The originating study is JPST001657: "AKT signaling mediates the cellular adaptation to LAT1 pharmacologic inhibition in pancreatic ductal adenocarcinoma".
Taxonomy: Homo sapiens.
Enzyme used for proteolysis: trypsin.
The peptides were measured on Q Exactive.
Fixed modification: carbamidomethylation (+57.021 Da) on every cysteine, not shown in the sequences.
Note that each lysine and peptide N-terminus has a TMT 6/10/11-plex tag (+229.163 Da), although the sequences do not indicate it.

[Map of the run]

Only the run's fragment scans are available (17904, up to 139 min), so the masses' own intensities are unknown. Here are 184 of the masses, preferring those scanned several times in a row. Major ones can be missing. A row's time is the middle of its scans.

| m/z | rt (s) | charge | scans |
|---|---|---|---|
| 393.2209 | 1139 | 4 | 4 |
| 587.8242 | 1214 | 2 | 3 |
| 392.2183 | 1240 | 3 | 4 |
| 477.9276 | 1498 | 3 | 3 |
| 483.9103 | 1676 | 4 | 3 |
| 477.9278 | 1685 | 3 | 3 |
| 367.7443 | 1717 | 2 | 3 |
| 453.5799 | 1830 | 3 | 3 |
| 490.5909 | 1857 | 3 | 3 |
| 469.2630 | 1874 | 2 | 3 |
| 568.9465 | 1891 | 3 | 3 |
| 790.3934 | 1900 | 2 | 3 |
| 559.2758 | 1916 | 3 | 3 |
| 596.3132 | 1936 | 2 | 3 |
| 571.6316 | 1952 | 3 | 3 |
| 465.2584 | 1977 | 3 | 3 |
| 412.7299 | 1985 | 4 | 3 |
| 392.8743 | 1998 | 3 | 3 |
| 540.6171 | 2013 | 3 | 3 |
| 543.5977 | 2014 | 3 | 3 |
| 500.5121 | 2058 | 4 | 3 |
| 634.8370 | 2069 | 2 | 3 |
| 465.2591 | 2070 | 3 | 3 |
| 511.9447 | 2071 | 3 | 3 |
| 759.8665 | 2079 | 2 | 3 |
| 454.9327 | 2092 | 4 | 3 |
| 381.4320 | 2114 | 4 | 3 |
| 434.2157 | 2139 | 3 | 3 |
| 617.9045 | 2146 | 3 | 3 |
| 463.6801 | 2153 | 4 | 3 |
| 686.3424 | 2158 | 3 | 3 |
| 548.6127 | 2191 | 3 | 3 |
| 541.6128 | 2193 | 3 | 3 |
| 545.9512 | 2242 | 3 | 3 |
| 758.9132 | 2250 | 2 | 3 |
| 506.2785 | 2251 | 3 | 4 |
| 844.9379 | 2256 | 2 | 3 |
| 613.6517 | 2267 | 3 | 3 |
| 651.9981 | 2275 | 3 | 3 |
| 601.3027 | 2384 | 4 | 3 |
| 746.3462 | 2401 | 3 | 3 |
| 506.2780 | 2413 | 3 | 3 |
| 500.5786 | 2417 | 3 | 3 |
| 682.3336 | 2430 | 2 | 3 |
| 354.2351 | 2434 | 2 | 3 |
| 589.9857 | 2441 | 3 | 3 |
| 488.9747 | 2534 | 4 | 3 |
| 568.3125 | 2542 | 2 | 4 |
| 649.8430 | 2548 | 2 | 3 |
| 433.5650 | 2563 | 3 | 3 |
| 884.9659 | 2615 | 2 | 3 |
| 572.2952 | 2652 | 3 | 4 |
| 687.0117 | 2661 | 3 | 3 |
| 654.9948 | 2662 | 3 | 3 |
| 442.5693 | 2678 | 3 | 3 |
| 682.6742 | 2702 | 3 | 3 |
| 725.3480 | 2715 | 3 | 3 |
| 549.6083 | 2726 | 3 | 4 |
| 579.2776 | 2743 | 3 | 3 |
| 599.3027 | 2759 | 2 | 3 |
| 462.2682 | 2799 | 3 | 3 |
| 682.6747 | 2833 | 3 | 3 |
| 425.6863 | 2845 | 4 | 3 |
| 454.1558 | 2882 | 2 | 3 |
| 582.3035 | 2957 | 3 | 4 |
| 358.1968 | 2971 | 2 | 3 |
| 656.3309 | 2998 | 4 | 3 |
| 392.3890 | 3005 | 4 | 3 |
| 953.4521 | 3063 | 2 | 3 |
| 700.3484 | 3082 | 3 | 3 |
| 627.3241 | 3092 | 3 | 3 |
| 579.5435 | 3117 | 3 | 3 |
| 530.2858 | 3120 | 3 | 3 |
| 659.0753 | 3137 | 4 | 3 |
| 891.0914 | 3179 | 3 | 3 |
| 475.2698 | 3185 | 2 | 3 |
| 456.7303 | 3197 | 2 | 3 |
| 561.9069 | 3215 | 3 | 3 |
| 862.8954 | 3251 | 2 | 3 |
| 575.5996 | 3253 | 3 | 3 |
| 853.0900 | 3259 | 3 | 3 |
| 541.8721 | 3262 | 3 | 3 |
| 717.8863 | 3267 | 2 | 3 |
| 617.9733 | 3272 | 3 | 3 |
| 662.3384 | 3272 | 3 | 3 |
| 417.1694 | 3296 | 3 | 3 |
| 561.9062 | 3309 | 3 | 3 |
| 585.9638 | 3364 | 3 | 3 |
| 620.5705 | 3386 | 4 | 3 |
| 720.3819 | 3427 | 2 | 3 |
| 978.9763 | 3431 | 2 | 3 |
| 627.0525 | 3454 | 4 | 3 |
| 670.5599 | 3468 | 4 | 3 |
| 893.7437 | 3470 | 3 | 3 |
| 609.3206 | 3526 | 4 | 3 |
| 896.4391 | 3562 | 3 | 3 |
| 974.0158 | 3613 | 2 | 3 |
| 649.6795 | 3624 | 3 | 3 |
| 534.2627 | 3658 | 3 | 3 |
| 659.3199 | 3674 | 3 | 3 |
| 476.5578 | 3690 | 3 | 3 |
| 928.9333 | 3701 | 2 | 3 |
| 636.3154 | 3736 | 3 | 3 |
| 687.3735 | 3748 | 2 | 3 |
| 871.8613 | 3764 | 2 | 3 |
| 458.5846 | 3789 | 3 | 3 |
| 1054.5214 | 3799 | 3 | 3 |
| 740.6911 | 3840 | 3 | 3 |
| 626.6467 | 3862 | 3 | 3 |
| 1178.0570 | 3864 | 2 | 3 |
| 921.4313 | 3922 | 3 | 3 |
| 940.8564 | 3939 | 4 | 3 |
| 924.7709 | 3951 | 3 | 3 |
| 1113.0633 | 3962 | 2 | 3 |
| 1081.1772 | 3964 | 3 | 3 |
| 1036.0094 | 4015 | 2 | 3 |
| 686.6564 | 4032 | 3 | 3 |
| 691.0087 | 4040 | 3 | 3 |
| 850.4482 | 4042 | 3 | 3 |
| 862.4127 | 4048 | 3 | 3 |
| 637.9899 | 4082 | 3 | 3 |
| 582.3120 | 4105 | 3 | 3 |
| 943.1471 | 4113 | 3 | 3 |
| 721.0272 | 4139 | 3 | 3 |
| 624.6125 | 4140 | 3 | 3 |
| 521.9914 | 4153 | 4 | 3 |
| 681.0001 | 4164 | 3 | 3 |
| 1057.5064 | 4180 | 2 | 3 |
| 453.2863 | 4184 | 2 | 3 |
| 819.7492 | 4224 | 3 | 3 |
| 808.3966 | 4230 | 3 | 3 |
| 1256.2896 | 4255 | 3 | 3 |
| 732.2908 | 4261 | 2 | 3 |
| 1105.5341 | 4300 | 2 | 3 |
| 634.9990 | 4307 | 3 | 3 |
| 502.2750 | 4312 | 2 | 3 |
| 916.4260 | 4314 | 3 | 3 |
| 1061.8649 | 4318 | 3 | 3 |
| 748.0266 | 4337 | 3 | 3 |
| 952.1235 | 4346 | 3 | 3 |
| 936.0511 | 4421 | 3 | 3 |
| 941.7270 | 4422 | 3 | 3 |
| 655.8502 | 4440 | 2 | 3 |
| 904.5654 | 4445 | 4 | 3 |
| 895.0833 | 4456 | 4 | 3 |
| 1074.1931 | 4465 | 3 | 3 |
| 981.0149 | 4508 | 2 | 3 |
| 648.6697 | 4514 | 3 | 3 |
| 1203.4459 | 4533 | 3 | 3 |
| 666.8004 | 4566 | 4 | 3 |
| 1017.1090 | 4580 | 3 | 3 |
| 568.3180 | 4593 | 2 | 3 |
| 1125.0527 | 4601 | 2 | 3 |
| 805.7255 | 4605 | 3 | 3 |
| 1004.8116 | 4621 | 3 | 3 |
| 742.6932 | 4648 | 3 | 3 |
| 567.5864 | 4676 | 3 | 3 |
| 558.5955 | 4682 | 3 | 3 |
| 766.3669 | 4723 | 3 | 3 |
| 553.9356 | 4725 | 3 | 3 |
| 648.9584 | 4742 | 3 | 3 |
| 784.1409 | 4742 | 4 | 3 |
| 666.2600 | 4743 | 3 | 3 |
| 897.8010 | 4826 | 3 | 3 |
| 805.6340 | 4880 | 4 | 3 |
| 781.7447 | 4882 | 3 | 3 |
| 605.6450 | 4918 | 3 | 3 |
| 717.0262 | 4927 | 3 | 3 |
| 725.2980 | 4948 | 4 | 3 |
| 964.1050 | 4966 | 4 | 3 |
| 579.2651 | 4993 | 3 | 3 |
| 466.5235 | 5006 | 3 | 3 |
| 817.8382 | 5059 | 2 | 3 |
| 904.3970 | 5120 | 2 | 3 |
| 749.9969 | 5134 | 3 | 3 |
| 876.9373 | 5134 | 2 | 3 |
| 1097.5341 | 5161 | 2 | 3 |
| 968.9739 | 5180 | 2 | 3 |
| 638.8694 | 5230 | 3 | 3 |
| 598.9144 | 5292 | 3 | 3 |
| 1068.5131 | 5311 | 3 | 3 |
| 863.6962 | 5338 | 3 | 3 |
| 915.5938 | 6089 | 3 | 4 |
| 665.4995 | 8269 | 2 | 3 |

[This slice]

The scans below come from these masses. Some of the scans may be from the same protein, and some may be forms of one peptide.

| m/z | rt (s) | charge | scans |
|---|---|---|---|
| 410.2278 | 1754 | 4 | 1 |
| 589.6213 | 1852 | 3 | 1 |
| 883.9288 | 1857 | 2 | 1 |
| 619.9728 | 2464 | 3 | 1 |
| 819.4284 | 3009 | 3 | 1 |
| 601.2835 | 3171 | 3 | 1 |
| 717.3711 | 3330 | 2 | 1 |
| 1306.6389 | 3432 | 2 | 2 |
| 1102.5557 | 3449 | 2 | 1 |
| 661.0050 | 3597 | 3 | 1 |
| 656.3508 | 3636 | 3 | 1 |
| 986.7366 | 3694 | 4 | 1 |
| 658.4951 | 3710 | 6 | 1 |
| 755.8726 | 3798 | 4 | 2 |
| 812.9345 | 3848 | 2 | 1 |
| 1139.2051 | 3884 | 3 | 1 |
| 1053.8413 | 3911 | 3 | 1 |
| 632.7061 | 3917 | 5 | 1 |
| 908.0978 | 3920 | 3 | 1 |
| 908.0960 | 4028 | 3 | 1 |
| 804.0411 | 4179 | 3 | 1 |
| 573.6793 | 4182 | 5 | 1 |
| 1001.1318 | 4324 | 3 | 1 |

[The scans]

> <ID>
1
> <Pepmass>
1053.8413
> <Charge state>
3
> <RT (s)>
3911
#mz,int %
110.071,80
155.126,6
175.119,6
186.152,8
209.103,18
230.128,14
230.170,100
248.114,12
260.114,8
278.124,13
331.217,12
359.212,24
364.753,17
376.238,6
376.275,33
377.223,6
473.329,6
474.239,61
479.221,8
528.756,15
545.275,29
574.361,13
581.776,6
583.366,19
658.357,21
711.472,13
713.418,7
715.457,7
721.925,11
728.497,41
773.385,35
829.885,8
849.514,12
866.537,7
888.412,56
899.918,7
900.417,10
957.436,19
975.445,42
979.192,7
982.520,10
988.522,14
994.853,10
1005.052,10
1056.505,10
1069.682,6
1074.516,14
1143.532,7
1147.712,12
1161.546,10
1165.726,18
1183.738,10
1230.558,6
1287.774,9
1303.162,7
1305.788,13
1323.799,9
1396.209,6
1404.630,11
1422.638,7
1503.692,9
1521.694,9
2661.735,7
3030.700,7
Assignment: EDALDDSVSSSSVHAS[Phospho]PLASS[Phospho]PVRK
Confidence: high
Runners-up: EDALDDSVSSSSVHAS[Phospho]PLAS[Phospho]SPVRK (very low)
The site of the modification is ambiguous.
Marked peaks (top candidate): 110.071 Imm-H | 209.103 int HA | 230.170 intact tag | 331.217 a1 | 359.212 b1 | 364.753 y4++ | 376.275 y1 | 474.239 b2 | 545.275 b3 | 583.366 y9-H3PO4++ | 658.357 b4 | 711.472 y4-NH3 | 728.497 y4 | 773.385 b5 | 829.885 b14++ | 888.412 b6 | 899.918 b16-H3PO4++ | 900.417 b16-H3PO4++ 13C | 957.436 b7-H2O | 975.445 b7 | 982.520 y6 | 1056.505 b8-H2O | 1074.516 b8 | 1143.532 b9-H2O | 1161.546 b9 | 1165.726 y9-H3PO4 | 1230.558 b10-H2O | 1404.630 b12-H2O | 1422.638 b12 | 1503.692 b13-H2O

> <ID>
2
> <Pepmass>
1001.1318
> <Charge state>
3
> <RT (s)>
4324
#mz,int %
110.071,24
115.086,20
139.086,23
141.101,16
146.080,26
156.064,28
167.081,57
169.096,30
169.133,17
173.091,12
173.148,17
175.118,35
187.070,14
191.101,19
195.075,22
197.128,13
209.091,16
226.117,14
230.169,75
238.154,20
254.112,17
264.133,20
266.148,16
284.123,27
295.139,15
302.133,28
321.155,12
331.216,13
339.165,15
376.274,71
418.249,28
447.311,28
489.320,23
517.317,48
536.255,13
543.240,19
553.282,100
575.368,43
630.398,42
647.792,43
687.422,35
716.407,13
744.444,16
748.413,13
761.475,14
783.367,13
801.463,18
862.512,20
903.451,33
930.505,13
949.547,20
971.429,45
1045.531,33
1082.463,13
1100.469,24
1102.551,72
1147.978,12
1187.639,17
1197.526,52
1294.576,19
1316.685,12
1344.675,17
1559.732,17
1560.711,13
Assignment: TSVLGGGEDGIEPVS[Phospho]PPEGMTEPGHSR
Confidence: very high
Marked peaks: 110.071 Imm-H | 169.133 int PV-CO | 175.118 y1 | 187.070 int GE | 191.101 y3-H2O++ | 197.128 int PV | 230.169 intact tag | 284.123 int PEG | 331.216 b1 | 418.249 b2 | 489.320 a3 | 517.317 b3 | 536.255 y5-NH3 | 553.282 y5 | 630.398 b4 | 647.792 y12++ | 687.422 b5 | 744.444 b6 | 783.367 y7 | 801.463 b7 | 930.505 b8 | 971.429 y9 | 1045.531 b9 | 1082.463 y10-H2O | 1100.469 y10 | 1102.551 b10 | 1197.526 y11 | 1294.576 y12 | 1316.685 a12 | 1344.675 b12 | 1559.732 y15-H3PO4

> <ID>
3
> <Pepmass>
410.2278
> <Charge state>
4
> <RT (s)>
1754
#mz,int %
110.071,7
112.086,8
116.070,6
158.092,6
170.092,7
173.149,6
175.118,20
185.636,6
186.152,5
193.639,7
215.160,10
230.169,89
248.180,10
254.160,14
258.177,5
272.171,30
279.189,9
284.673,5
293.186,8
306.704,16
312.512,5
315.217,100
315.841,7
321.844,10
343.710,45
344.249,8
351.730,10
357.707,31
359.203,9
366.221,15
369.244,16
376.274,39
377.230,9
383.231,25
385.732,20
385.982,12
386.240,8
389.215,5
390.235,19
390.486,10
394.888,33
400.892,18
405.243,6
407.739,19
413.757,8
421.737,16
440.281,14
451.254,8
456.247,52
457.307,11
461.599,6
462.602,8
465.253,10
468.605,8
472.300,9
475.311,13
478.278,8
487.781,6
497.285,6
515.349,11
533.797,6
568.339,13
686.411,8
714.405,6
Assignment: RAQEQS[Phospho]PRK
Confidence: very high
Marked peaks: 112.086 Imm-R-NH3 | 193.639 b1++ | 230.169 intact tag | 258.177 y2-NH3++ | 284.673 b3-NH3++ | 293.186 b3++ | 306.704 y3-NH3++ | 315.217 y3++ | 357.707 b4++ | 376.274 y1 | 385.732 parent-H3PO4++++ | 385.982 parent-H3PO4++++ 13C | 413.757 y5-H3PO4++ | 421.737 b5++ | 440.281 b2-NH3 | 456.247 b6-H3PO4++ | 457.307 b2 | 478.278 y6-H3PO4++ | 515.349 y2-NH3 | 568.339 b3-NH3 | 686.411 a4 | 714.405 b4

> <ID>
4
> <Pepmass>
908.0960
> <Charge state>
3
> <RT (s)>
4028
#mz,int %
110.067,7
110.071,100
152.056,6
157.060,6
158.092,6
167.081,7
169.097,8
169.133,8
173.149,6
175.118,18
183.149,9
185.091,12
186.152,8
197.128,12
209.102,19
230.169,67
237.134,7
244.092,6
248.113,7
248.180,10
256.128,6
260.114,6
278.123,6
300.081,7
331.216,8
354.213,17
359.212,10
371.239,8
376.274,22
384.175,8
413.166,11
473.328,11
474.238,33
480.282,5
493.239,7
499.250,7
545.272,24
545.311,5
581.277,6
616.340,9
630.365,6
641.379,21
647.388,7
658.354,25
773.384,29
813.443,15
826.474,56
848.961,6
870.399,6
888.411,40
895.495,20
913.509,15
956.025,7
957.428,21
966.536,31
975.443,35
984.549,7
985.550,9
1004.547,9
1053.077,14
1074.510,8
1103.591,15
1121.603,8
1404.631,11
Assignment: EDALDDSVSSSS[Phospho]VHASPLASSPVR
Confidence: very low
Runners-up: EDALDDSVSSSSVHAS[Phospho]PLASSPVR (very low); EDALDDSVSSS[Phospho]SVHASPLASSPVR (very low); EDALDDSVSS[Phospho]SSVHASPLASSPVR (very low)
The site of the modification is ambiguous.
Marked peaks (top candidate): 110.071 Imm-H | 158.092 y1-NH3 | 167.081 int SP-H2O | 169.133 int PV-CO | 175.118 y1 | 185.091 int SP | 197.128 int PV | 209.102 int HA | 230.169 intact tag | 237.134 int VH | 256.128 int ASP | 331.216 a1 | 354.213 y3-NH3 | 359.212 b1 | 371.239 y3 | 474.238 b2 | 545.272 b3 | 616.340 y6 | 630.365 a4 | 658.354 b4 | 773.384 b5 | 826.474 y8 | 870.399 b6-H2O | 888.411 b6 | 895.495 y9-H2O | 913.509 y9 | 957.428 b7-H2O | 966.536 y10-H2O | 975.443 b7 | 984.549 y10 | 985.550 y10 13C | 1074.510 b8 | 1103.591 y11-H2O | 1121.603 y11 | 1404.631 b12-H3PO4

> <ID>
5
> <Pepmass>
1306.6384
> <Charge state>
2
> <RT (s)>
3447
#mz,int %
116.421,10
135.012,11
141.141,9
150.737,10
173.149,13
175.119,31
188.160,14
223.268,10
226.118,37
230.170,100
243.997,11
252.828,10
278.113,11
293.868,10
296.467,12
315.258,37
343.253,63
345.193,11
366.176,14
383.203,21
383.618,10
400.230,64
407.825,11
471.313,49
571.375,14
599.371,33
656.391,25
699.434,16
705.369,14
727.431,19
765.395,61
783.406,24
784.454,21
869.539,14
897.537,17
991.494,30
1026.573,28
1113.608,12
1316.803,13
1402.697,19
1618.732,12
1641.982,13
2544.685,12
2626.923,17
Assignment: LQQGAGLESPQGQPEPGAAS[Phospho]PQR
Confidence: very high
Marked peaks: 175.119 y1 | 226.118 int PQ | 230.170 intact tag | 315.258 a1 | 343.253 b1 | 383.203 y3-NH3 | 400.230 y3 | 471.313 b2 | 571.375 a3 | 599.371 b3 | 656.391 b4 | 699.434 a5 | 727.431 b5 | 765.395 y8-H3PO4 | 784.454 b6 | 869.539 a7 | 897.537 b7 | 991.494 y10-H3PO4 | 1026.573 b8 | 1113.608 b9

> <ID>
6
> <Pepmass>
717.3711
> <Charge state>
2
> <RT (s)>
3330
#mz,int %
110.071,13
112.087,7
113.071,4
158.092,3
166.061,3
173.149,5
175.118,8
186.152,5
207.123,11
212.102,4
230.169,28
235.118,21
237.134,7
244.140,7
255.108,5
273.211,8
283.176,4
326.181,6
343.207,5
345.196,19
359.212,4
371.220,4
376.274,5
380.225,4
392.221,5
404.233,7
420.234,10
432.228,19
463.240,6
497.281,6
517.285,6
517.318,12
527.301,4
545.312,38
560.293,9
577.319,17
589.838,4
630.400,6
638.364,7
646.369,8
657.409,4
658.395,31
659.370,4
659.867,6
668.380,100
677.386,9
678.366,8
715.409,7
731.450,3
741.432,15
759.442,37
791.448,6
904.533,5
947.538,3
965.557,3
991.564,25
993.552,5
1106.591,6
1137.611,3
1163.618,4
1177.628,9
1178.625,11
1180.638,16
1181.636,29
Assignment: DSLITPHVS[Phospho]R
Confidence: very high
Marked peaks: 110.071 Imm-H | 112.087 Imm-R-NH3 | 158.092 y1-NH3 | 175.118 y1 | 207.123 int PH-CO | 230.169 intact tag | 235.118 int PH | 237.134 int HV | 244.140 y2-H3PO4 | 343.207 y3-H3PO4 | 345.196 b1 | 404.233 a2 | 432.228 b2 | 497.281 b7++ | 517.318 a3 | 527.301 b3-H2O | 545.312 b3 | 577.319 y5-H3PO4 | 630.400 a4 | 658.395 b4 | 668.380 parent-H3PO4++ | 678.366 y6-H3PO4 | 731.450 a5 | 741.432 b5-H2O | 759.442 b5 | 791.448 y7-H3PO4 | 904.533 y8-H3PO4 | 965.557 a7 | 991.564 y9-H3PO4 | 993.552 b7

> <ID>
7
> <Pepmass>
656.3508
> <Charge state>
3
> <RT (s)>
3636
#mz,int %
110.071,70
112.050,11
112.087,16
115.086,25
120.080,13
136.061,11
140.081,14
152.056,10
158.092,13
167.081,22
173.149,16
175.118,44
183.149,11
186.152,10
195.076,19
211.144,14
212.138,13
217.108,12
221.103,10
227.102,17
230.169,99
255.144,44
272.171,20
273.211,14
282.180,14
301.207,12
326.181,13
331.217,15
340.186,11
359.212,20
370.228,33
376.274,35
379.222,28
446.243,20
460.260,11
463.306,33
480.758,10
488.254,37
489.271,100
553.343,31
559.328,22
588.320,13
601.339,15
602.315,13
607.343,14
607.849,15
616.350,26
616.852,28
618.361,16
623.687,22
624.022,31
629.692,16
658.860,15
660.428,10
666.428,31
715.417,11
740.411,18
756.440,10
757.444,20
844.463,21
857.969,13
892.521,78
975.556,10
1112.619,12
Assignment: EELRHT[Phospho]PELPLAPR
Confidence: very high
Marked peaks: 110.071 Imm-H | 112.087 Imm-R-NH3 | 158.092 y1-NH3 | 175.118 y1 | 183.149 int LP-CO | 211.144 int LP | 227.102 int PE | 230.169 intact tag | 255.144 y2-NH3 | 272.171 y2 | 282.180 int PLA | 326.181 y3-NH3 | 331.217 a1 | 340.186 int PEL | 359.212 b1 | 379.222 b4++ | 460.260 a2 | 488.254 b2 | 489.271 b6-H3PO4++ | 553.343 y5 | 601.339 b3 | 602.315 b8-H3PO4++ | 623.687 parent-H3PO4+++ | 624.022 parent-H3PO4+++ 13C | 658.860 b9-H3PO4++ | 666.428 y6 | 740.411 b4-NH3 | 757.444 b4 | 892.521 y8 | 975.556 y9-H3PO4 | 1112.619 y10-H3PO4

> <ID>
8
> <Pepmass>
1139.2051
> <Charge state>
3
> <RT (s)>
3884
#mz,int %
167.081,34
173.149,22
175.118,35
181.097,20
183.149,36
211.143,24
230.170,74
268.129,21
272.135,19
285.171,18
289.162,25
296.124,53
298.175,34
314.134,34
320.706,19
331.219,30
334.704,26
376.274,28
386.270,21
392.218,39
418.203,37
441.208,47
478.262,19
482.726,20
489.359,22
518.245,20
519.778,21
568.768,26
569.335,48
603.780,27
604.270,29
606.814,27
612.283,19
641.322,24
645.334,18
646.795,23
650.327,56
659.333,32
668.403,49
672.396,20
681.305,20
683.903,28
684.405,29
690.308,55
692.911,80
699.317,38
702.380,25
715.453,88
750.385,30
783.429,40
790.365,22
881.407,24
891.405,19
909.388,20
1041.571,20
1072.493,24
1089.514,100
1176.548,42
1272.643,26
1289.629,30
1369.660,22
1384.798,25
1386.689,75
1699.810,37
Assignment: RNS[Phospho]VDTATSSSLSTPSEPLSPTSSLGEERN
Confidence: very high
Marked peaks: 183.149 int PL-CO | 211.143 int PL | 230.170 intact tag | 272.135 y2-NH3 | 285.171 b3-H3PO4++ | 289.162 y2 | 296.124 int PSE-H2O | 298.175 int PLS | 314.134 int PSE | 334.704 b4-H3PO4++ | 386.270 b1 | 392.218 b5-H3PO4++ | 418.203 y3 | 441.208 b5++ | 478.262 b7-H3PO4++ | 482.726 b6-H2O++ | 518.245 b7-H2O++ | 568.768 b8-H2O++ | 569.335 b3-H3PO4 | 604.270 y5 | 612.283 b9-H2O++ | 659.333 b11-H3PO4++ | 668.403 b4-H3PO4 | 699.317 b11-H2O++ | 783.429 b5-H3PO4 | 881.407 b5 | 1072.493 y10-NH3 | 1089.514 y10 | 1176.548 y11 | 1289.629 y12 | 1369.660 y13-NH3 | 1386.689 y13 | 1699.810 y16

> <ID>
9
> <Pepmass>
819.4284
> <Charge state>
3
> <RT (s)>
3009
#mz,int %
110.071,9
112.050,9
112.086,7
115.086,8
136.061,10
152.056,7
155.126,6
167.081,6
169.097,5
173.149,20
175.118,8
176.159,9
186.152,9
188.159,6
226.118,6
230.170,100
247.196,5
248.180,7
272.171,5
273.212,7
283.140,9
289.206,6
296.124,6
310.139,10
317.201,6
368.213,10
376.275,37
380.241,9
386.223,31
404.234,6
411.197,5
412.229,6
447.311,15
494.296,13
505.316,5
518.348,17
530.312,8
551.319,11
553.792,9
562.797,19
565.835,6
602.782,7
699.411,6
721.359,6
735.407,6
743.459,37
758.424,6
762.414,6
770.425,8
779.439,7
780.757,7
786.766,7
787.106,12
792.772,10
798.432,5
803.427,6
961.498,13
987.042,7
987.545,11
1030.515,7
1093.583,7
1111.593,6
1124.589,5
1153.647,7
Assignment: SS[Phospho]PSARPPDVPGQQPQAAK
Confidence: low
Runners-up: SSPS[Phospho]ARPPDVPGQQPQAAK (very low)
The site of the modification is ambiguous.
Marked peaks (top candidate): 112.086 Imm-R-NH3 | 230.170 intact tag | 283.140 int PGQ | 289.206 a1 | 310.139 int PPD | 317.201 b1 | 376.275 y1 | 386.223 b2-H3PO4 | 411.197 int PGQQ | 412.229 int PSAR | 447.311 y2 | 518.348 y3 | 553.792 b9-H3PO4++ | 602.782 b9++ | 743.459 y5 | 786.766 parent-H3PO4+++ | 787.106 parent-H3PO4+++ 13C | 987.042 y17++ | 987.545 y17++ 13C | 1153.647 y9

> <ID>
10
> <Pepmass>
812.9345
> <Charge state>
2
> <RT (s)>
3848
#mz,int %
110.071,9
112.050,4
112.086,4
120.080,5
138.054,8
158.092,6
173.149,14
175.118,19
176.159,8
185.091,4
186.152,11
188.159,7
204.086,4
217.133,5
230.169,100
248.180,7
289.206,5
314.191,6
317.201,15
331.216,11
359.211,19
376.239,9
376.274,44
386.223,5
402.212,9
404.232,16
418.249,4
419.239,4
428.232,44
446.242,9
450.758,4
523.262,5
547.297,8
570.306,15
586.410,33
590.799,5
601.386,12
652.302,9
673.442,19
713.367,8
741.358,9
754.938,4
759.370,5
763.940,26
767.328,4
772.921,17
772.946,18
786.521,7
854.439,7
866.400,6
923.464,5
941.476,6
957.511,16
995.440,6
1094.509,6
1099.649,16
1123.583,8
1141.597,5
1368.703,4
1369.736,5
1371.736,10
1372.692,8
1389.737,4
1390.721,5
Assignment: ES[Phospho]PSEISPIK
Confidence: high
Runners-up: ESPS[Phospho]EISPIK (very low)
The site of the modification is ambiguous.
Marked peaks (top candidate): 230.169 intact tag | 331.216 a1 | 359.211 b1 | 376.274 y1 | 428.232 b2-H3PO4 | 586.410 y3 | 673.442 y4 | 741.358 b5-H3PO4 | 763.940 parent-H3PO4++ | 786.521 y5 | 854.439 b6-H3PO4 | 941.476 b7-H3PO4 | 1099.649 y8

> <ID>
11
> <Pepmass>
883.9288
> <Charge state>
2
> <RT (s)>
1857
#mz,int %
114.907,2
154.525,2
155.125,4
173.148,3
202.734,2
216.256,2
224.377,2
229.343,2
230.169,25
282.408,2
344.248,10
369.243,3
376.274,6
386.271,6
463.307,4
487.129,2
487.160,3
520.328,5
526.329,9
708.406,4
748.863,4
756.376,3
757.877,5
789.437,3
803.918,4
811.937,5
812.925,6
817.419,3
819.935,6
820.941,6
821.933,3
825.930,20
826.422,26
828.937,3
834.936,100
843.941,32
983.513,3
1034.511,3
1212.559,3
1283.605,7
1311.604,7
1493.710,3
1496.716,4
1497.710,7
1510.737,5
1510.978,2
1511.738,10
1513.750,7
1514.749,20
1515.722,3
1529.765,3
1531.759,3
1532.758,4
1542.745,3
Assignment: RAS[Phospho]CTSSTSGSK
Confidence: high
Marked peaks: 230.169 intact tag | 376.274 y1 | 386.271 b1 | 463.307 y2 | 520.328 y3 | 526.329 b3-H3PO4 | 708.406 y5 | 834.936 parent-H3PO4++ | 983.513 y8 | 1212.559 y10-H3PO4 | 1283.605 y11-H3PO4

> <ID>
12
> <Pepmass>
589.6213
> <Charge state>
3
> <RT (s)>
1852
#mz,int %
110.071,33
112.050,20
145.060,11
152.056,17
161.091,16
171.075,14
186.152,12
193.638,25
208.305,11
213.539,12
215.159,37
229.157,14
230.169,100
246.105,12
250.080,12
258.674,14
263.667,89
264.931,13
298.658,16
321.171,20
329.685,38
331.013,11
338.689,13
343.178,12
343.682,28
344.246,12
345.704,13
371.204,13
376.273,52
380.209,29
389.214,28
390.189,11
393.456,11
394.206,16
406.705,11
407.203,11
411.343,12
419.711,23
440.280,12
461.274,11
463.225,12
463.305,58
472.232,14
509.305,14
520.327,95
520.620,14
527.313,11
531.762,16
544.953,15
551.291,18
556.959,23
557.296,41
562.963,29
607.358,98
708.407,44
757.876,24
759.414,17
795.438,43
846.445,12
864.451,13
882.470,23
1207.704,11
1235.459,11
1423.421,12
Same neutral mass as scan 11, in a different charge state and at about the same time. Recurring here: scan 11's y1, y2, y3 and y5.
Assignment: RAS[Phospho]CTSSTSGSK
Confidence: very high
Marked peaks: 145.060 int SG | 193.638 b1++ | 229.157 b2++ | 230.169 intact tag | 263.667 b3-H3PO4++ | 343.682 b4-H3PO4++ | 345.704 y5-H2O++ | 376.273 y1 | 389.214 y6-H2O++ | 394.206 b5-H3PO4++ | 440.280 b2-NH3 | 463.305 y2 | 520.327 y3 | 531.762 b8-H3PO4++ | 556.959 parent-H3PO4+++ | 557.296 parent-H3PO4+++ 13C | 607.358 y4 | 708.407 y5 | 795.438 y6 | 864.451 y7-H2O | 882.470 y7

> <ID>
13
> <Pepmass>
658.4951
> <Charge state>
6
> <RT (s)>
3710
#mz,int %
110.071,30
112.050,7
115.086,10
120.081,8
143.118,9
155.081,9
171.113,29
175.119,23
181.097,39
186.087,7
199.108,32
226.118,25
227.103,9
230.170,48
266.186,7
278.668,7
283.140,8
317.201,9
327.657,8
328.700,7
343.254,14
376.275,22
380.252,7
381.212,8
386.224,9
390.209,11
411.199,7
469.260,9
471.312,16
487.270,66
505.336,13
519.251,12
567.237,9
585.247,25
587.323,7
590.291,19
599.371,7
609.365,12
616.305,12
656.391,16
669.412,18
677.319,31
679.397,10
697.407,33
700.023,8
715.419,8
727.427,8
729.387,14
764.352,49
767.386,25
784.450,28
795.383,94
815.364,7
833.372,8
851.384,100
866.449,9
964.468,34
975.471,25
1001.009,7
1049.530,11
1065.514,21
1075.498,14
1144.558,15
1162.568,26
Assignment: LQQGAGLES[Phospho]PQGQPEPGAASPQRQQDLHLESPQR as its M+2 isotope
Confidence: low
Runners-up: LQQGAGLESPQGQPEPGAAS[Phospho]PQRQQDLHLESPQR as its M+2 isotope (very low)
The site of the modification is ambiguous.
Marked peaks (top candidate): 110.071 Imm-H | 175.119 y1 | 186.087 int GAG | 226.118 int PGA | 230.170 intact tag | 283.140 int PQG | 343.254 b1 | 411.199 int PQGQ | 471.312 b2 | 599.371 b3 | 616.305 y5 | 656.391 b4 | 727.427 b5 | 729.387 y6 | 784.450 b6 | 866.449 y7 | 1049.530 y19-NH3++ | 1162.568 y21-NH3++

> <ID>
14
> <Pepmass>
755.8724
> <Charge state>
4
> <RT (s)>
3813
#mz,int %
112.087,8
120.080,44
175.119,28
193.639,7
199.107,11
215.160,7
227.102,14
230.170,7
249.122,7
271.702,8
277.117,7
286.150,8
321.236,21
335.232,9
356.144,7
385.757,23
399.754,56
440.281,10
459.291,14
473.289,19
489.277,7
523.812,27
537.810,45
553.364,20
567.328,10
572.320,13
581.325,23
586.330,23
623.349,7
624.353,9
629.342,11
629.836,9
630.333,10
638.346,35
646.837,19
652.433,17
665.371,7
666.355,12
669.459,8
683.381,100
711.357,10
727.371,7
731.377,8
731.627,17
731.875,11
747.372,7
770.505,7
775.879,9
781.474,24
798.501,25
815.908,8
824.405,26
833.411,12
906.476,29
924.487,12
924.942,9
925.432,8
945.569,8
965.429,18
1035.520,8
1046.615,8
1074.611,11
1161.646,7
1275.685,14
Assignment: RALVEFESNPEETREPGS[Phospho]PPSVQR
Confidence: high
Runners-up: RALVEFESNPEET[Phospho]REPGSPPSVQR (very low)
The site of the modification is ambiguous.
Marked peaks (top candidate): 112.087 Imm-R-NH3 | 120.080 Imm-F | 175.119 y1 | 193.639 b1++ | 199.107 int PE-CO | 227.102 int PE | 230.170 intact tag | 249.122 int EF-CO | 277.117 int EF | 286.150 y2-NH3 | 335.232 b4++ | 356.144 int PEE | 399.754 b5++ | 440.281 b2-NH3 | 473.289 b6++ | 489.277 y4 | 537.810 b7++ | 553.364 b3-NH3 | 572.320 b8-H2O++ | 581.325 b8++ | 586.330 y5 | 629.342 b9-H2O++ | 629.836 b9-NH3++ | 630.333 b9-NH3++ 13C | 638.346 b9++ | 646.837 y12-H3PO4++ | 652.433 b4-NH3 | 665.371 y6-H2O | 666.355 y6-NH3 | 669.459 b4 | 683.381 y6 | 711.357 y13-H3PO4++ | 731.377 parent-H3PO4++++ | 731.627 parent-H3PO4++++ 13C | 731.875 parent-H3PO4++++ 13C2 | 770.505 a5 | 775.879 y14-H3PO4++ | 781.474 b5-NH3 | 798.501 b5 | 815.908 b12++ | 824.405 y15-H3PO4++ | 906.476 y9-H3PO4 | 924.942 y17-H3PO4++ | 945.569 b6 | 1035.520 y10-H3PO4 | 1046.615 a7 | 1074.611 b7 | 1161.646 b8 | 1275.685 b9

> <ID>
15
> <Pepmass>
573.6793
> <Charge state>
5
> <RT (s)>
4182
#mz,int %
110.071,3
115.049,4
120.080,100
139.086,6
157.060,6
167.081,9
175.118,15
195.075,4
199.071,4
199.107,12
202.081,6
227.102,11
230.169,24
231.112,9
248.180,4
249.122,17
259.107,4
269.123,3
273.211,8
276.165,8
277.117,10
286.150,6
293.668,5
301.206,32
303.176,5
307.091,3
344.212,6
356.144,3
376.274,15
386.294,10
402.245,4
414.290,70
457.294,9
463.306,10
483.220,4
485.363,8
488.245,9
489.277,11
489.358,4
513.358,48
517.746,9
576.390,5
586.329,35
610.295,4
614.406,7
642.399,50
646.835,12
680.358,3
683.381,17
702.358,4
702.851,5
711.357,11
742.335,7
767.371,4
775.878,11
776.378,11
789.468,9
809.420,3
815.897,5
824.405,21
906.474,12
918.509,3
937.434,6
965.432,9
Against scan 14, this peptide measures about 156.10 Da lighter. Recurring here: scan 14's y1, y4, y5 and y6. Moved by the same mass: scan 14's b4 to 513.358 (b3 here), b5 to 642.399 (b4 here), b6 to 789.468 (b5 here), b7 to 918.509 (b6 here).
Assignment: ALVEFESNPEETREPGS[Phospho]PPSVQR
Confidence: very high
Marked peaks: 120.080 Imm-F | 175.118 y1 | 199.107 int PE-CO | 202.081 int SN | 227.102 int PE | 230.169 intact tag | 249.122 int EF-CO | 259.107 int EF-H2O | 273.211 a1 | 277.117 int EF | 286.150 y2-NH3 | 293.668 y5++ | 301.206 b1 | 303.176 y2 | 356.144 int PEE | 386.294 a2 | 402.245 y3 | 414.290 b2 | 485.363 a3 | 489.277 y4 | 513.358 b3 | 586.329 y5 | 614.406 a4 | 642.399 b4 | 646.835 y12-H3PO4++ | 683.381 y6 | 711.357 y13-H3PO4++ | 742.335 int PEETRE | 775.878 y14-H3PO4++ | 776.378 y14-H3PO4++ 13C | 789.468 b5 | 809.420 y8-H3PO4 | 824.405 y15-H3PO4++ | 906.474 y9-H3PO4 | 918.509 b6

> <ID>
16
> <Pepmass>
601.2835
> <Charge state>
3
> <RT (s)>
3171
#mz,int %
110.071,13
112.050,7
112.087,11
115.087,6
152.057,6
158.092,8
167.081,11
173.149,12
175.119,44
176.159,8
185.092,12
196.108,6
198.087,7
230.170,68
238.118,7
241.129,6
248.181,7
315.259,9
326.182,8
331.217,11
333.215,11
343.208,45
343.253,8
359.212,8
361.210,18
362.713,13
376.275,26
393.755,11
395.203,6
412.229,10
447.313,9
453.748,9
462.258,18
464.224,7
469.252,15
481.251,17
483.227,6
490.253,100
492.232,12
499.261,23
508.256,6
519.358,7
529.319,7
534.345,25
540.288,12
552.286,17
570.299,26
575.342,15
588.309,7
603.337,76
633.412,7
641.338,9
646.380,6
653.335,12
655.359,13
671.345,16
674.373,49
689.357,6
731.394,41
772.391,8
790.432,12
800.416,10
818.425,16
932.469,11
Assignment: MELAGSNTTASS[Phospho]PAR
Confidence: high
Marked peaks: 112.087 Imm-R-NH3 | 158.092 y1-NH3 | 175.119 y1 | 230.170 intact tag | 326.182 y3-NH3 | 333.215 a1 | 343.208 y3 | 361.210 b1 | 412.229 y4-H3PO4 | 462.258 a2 | 490.253 b2 | 499.261 y5-H3PO4 | 570.299 y6-H3PO4 | 575.342 a3 | 603.337 b3 | 646.380 a4 | 671.345 y7-H3PO4 | 674.373 b4 | 731.394 b5 | 772.391 y8-H3PO4 | 790.432 a6 | 800.416 b6-H2O | 818.425 b6 | 932.469 b7

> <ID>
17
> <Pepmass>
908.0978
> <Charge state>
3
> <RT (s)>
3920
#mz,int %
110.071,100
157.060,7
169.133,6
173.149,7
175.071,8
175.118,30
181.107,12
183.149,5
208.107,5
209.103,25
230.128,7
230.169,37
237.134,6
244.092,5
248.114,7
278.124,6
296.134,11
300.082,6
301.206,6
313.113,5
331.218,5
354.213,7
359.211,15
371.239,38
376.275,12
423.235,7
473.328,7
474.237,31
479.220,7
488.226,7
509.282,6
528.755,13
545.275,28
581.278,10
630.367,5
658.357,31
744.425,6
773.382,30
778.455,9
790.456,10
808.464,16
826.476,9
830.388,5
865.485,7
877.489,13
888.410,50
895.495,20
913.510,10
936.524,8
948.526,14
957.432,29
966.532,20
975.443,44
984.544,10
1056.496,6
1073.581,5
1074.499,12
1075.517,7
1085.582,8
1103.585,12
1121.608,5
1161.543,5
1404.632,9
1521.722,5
Assignment: EDALDDSVSSSSVHAS[Phospho]PLASSPVR
Confidence: low
Runners-up: EDALDDSVSSSS[Phospho]VHASPLASSPVR (very low); EDALDDSVSSS[Phospho]SVHASPLASSPVR (very low); EDALDDSVSS[Phospho]SSVHASPLASSPVR (very low)
The site of the modification is ambiguous.
Marked peaks (top candidate): 110.071 Imm-H | 157.060 int SS-H2O | 175.071 int SS | 175.118 y1 | 181.107 int HA-CO | 209.103 int HA | 230.169 intact tag | 237.134 int VH | 331.218 a1 | 354.213 y3-NH3 | 359.211 b1 | 371.239 y3 | 474.237 b2 | 545.275 b3 | 630.367 a4 | 658.357 b4 | 773.382 b5 | 808.464 y8-H2O | 826.476 y8 | 888.410 b6 | 895.495 y9-H3PO4 | 957.432 b7-H2O | 966.532 y10-H3PO4 | 975.443 b7 | 1056.496 b8-H2O | 1103.585 y11-H3PO4 | 1161.543 b9 | 1404.632 b12-H2O

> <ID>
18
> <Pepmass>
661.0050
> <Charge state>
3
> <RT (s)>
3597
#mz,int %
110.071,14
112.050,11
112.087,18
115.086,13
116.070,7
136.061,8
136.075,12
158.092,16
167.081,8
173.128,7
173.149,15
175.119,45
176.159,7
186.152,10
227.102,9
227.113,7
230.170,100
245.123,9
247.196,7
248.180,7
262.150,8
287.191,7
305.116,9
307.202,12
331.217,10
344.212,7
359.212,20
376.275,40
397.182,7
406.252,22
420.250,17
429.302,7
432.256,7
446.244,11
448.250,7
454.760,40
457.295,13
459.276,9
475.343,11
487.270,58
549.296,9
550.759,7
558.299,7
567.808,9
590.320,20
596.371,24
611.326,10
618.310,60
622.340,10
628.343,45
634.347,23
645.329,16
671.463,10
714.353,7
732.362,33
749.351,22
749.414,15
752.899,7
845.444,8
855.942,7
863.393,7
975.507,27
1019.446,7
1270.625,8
Assignment: GGLRPES[Phospho]PESLTSVSR
Confidence: very high
Marked peaks: 112.087 Imm-R-NH3 | 158.092 y1-NH3 | 175.119 y1 | 230.170 intact tag | 245.123 y2-NH3 | 262.150 y2 | 287.191 b1 | 307.202 b4++ | 344.212 b2 | 420.250 b6++ | 429.302 a3 | 448.250 y4 | 454.760 b7-H3PO4++ | 457.295 b3 | 549.296 y5 | 567.808 b9-H3PO4++ | 596.371 b4-NH3 | 611.326 b10-H3PO4++ | 628.343 parent-H3PO4+++ | 749.414 y7 | 975.507 y9 | 1270.625 y12-H3PO4

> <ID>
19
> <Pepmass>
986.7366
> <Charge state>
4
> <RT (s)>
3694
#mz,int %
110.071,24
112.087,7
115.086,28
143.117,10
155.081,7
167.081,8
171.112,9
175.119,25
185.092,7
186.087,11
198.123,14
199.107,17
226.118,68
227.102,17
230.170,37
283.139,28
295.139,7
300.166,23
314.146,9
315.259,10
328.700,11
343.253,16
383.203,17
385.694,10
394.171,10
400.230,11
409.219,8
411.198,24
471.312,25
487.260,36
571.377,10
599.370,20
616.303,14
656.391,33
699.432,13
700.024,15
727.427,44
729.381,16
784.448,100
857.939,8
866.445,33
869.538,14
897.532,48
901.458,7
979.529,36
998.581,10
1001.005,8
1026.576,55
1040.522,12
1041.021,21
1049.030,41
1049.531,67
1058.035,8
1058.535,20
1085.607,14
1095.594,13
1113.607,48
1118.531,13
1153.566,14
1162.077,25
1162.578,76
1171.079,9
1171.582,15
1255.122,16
Compared with scan 5, the neutral mass is about 1331.66 Da heavier. Recurring here: that scan's b4, b5, b6, b7, b8, b9, y1 and y3.
Assignment: LQQGAGLESPQGQPEPGAAS[Phospho]PQRQQDLHLESPQR
Confidence: very high
Marked peaks: 110.071 Imm-H | 112.087 Imm-R-NH3 | 143.117 int GL-CO | 155.081 int PG | 167.081 int SP-H2O | 171.112 int GL | 175.119 y1 | 185.092 int SP | 186.087 int QG | 198.123 int PQ-CO | 199.107 int PE-CO | 226.118 int PQ | 227.102 int PE | 230.170 intact tag | 283.139 int PQG | 314.146 int QQG | 315.259 a1 | 343.253 b1 | 383.203 y3-NH3 | 400.230 y3 | 411.198 int PQGQ | 471.312 b2 | 487.260 y4 | 571.377 a3 | 599.370 b3 | 616.303 y5 | 656.391 b4 | 699.432 a5 | 727.427 b5 | 729.381 y6 | 784.448 b6 | 857.939 y14-NH3++ | 866.445 y7 | 869.538 a7 | 897.532 b7 | 979.529 y8 | 998.581 a8 | 1026.576 b8 | 1049.030 y19-H3PO4++ | 1049.531 y19-H3PO4++ 13C | 1085.607 a9 | 1095.594 b9-H2O | 1113.607 b9 | 1162.077 y21-H3PO4++

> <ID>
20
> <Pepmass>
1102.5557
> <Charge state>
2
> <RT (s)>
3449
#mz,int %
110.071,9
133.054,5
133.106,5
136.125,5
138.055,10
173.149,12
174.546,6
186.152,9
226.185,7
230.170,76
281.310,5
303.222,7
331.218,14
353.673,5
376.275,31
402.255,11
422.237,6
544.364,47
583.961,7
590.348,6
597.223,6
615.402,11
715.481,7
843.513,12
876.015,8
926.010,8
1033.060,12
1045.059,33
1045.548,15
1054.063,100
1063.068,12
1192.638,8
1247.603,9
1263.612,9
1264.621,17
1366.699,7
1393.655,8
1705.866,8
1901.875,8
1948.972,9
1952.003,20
Assignment: TAS[Phospho]FSESRADEVAPAK
Confidence: low
Runners-up: TASFS[Phospho]ESRADEVAPAK (very low); TASFSES[Phospho]RADEVAPAK (very low)
The site of the modification is ambiguous.
Marked peaks (top candidate): 230.170 intact tag | 303.222 a1 | 331.218 b1 | 376.275 y1 | 402.255 b2 | 544.364 y3 | 615.402 y4 | 843.513 y6 | 1263.612 b10-H3PO4

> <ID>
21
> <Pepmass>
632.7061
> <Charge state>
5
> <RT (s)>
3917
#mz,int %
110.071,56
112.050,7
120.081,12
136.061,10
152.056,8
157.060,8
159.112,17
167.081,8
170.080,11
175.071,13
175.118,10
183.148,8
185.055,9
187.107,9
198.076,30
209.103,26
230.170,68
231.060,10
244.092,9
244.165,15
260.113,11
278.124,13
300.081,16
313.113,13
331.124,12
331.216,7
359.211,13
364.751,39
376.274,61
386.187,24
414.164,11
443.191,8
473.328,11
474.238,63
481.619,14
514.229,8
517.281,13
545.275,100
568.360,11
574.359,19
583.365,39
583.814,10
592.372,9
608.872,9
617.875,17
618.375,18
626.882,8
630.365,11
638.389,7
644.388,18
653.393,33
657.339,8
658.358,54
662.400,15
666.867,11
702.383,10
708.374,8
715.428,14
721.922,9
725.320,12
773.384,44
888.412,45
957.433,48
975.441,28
Assignment: EDALDDSVSSSSVHAS[Phospho]PLASS[Phospho]PVRK
Confidence: very low
Runners-up: EDALDDSVSSSS[Phospho]VHAS[Phospho]PLASSPVRK (very low); EDALDDSVS[Phospho]SSSVHAS[Phospho]PLASSPVRK (very low); EDALDDSVSS[Phospho]SSVHAS[Phospho]PLASSPVRK (very low)
The site of the modification is ambiguous.
Marked peaks (top candidate): 110.071 Imm-H | 157.060 int SS-H2O | 159.112 int SV-CO | 175.071 int SS | 187.107 int SV | 209.103 int HA | 230.170 intact tag | 231.060 int DD | 331.216 a1 | 359.211 b1 | 364.751 y4++ | 376.274 y1 | 474.238 b2 | 517.281 a3 | 545.275 b3 | 583.365 y9-H3PO4++ | 630.365 a4 | 658.358 b4 | 666.867 y10-H3PO4++ | 702.383 y11-H3PO4++ | 773.384 b5 | 888.412 b6 | 957.433 b7-H2O | 975.441 b7

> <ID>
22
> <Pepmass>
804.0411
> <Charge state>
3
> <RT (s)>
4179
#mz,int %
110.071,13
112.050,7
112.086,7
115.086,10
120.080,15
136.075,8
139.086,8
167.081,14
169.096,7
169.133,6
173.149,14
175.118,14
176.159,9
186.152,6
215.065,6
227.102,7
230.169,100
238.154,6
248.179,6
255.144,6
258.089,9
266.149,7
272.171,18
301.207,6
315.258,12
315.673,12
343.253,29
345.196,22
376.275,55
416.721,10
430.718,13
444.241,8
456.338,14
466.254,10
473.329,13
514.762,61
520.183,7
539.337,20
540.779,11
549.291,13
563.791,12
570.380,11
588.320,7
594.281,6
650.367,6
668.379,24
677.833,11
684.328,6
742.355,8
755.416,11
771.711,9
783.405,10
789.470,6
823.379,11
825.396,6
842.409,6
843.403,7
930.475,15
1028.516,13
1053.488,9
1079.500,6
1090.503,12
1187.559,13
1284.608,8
Assignment: DERETVS[Phospho]PPCFDEYK
Confidence: very high
Marked peaks: 112.086 Imm-R-NH3 | 120.080 Imm-F | 136.075 Imm-Y | 230.169 intact tag | 315.673 b3++ | 345.196 b1 | 376.275 y1 | 430.718 b5++ | 514.762 b7-H3PO4++ | 520.183 int PCFD | 539.337 y2 | 594.281 y7++ | 650.367 y3-H2O | 668.379 y3 | 742.355 b4-NH3 | 783.405 y4 | 843.403 b5-NH3 | 930.475 y5 | 1028.516 b7-H3PO4 | 1090.503 y6 | 1187.559 y7 | 1284.608 y8

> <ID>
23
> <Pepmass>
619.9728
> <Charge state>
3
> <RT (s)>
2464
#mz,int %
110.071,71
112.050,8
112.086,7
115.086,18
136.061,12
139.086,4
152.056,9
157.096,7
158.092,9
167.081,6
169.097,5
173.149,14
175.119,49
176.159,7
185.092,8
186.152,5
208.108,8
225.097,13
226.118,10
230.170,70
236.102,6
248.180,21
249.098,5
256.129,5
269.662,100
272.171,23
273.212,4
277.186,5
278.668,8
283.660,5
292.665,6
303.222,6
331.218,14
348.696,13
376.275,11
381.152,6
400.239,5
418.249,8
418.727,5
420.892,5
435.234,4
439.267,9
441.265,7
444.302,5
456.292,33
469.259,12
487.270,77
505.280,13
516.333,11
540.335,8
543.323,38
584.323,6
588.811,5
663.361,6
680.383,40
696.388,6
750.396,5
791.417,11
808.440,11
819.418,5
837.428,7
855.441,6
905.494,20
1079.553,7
Assignment: TSS[Phospho]PPSSPQHSPALR
Confidence: high
Runners-up: TSSPPSS[Phospho]PQHSPALR (very low)
The site of the modification is ambiguous.
Marked peaks (top candidate): 110.071 Imm-H | 112.086 Imm-R-NH3 | 157.096 int PS-CO | 158.092 y1-NH3 | 167.081 int PS-H2O | 169.097 int PA | 175.119 y1 | 185.092 int PS | 225.097 int HS | 226.118 int PQ | 230.170 intact tag | 256.129 int SPA | 303.222 a1 | 331.218 b1 | 400.239 b2-H2O | 418.249 b2 | 439.267 y4-NH3 | 456.292 y4 | 487.270 b3-H3PO4 | 543.323 y5 | 584.323 b4-H3PO4 | 588.811 y11++ | 663.361 y6-NH3 | 680.383 y6 | 791.417 y7-NH3 | 808.440 y7 | 855.441 b7-H3PO4 | 905.494 y8 | 1079.553 y10

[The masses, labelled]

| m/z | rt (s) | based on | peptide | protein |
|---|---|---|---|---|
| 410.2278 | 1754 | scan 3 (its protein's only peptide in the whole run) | RAQEQS[Phospho]PRK | GLYR1 (rests on one peptide) |
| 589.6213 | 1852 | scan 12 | RAS[Phospho]CTSSTSGSK | GYS1 |
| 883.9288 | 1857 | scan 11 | RAS[Phospho]CTSSTSGSK | GYS1 |
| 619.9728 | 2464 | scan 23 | TSS[Phospho]PPSSPQHSPALR (site uncertain) | PRDM2 |
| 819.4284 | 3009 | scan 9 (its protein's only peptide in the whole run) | SS[Phospho]PSARPPDVPGQQPQAAK (site uncertain) | ZFP91 (rests on one peptide) |
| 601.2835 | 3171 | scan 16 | MELAGSNTTASS[Phospho]PAR | BAZ2A |
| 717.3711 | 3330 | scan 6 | DSLITPHVS[Phospho]R | RANBP2 (or a close relative) |
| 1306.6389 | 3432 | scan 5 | LQQGAGLESPQGQPEPGAAS[Phospho]PQR | CCDC86 |
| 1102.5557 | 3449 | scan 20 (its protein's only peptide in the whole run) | TAS[Phospho]FSESRADEVAPAK (site uncertain) | ACLY (rests on one peptide) |
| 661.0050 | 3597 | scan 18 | GGLRPES[Phospho]PESLTSVSR | CCDC86 |
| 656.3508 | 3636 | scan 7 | EELRHT[Phospho]PELPLAPR | NCOR2 |
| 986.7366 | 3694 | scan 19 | LQQGAGLESPQGQPEPGAAS[Phospho]PQRQQDLHLESPQR | CCDC86 |
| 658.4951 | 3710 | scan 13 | LQQGAGLES[Phospho]PQGQPEPGAASPQRQQDLHLESPQR as its M+2 isotope (uncertain) | CCDC86, if the peptide is right |
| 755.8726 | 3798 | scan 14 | RALVEFESNPEETREPGS[Phospho]PPSVQR (site uncertain) | CCDC86 |
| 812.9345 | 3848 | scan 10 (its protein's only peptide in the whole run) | ES[Phospho]PSEISPIK (site uncertain) | WAPL (rests on one peptide) |
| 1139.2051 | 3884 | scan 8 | RNS[Phospho]VDTATSSSLSTPSEPLSPTSSLGEERN | GYS1 |
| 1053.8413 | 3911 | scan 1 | EDALDDSVSSSSVHAS[Phospho]PLASS[Phospho]PVRK (site uncertain) | RANBP2 (or a close relative) |
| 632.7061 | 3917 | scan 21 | EDALDDSVSSSSVHAS[Phospho]PLASS[Phospho]PVRK (only a guess) | RANBP2 (or a close relative), if the peptide is right |
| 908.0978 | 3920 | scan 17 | EDALDDSVSSSSVHAS[Phospho]PLASSPVR (site uncertain) | RANBP2 (or a close relative) |
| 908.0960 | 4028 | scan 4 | EDALDDSVSSSS[Phospho]VHASPLASSPVR (site uncertain) | RANBP2 (or a close relative) |
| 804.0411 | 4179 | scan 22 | DERETVS[Phospho]PPCFDEYK | PRDM2 |
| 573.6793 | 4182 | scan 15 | ALVEFESNPEETREPGS[Phospho]PPSVQR | CCDC86 |
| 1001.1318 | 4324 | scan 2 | TSVLGGGEDGIEPVS[Phospho]PPEGMTEPGHSR | NCOR2 |

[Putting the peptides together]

- Scans 1, 4, 6 and 17: 3 peptides of E3 SUMO-protein ligase RanBP2 (RANBP2, P49792). These scans cover residues 2231-2255 and 2446-2455 of its 3224 residues. Each could also come from a close relative. Scan 21 may belong here too.
- Scans 2 and 7: 2 peptides of Nuclear receptor corepressor 2 (NCOR2, Q9Y618). These scans cover residues 1431-1444 and 2209-2235 of its 2514 residues.
- Scans 5, 14, 15, 18 and 19: 5 peptides of Coiled-coil domain-containing protein 86 (CCDC86, Q9H6F5). These scans cover residues 12-27, 30-53 and 72-105 of its 360 residues. Scan 13 may belong here too.
- Scans 8, 11 and 12: 2 peptides of Glycogen [starch] synthase, muscle (GYS1, P13807). These scans cover residues 696-737 of its 737 residues.
- Scans 22 and 23: 2 peptides of PR domain zinc finger protein 2 (PRDM2, Q13029). These scans cover residues 737-751 and 790-804 of its 1718 residues.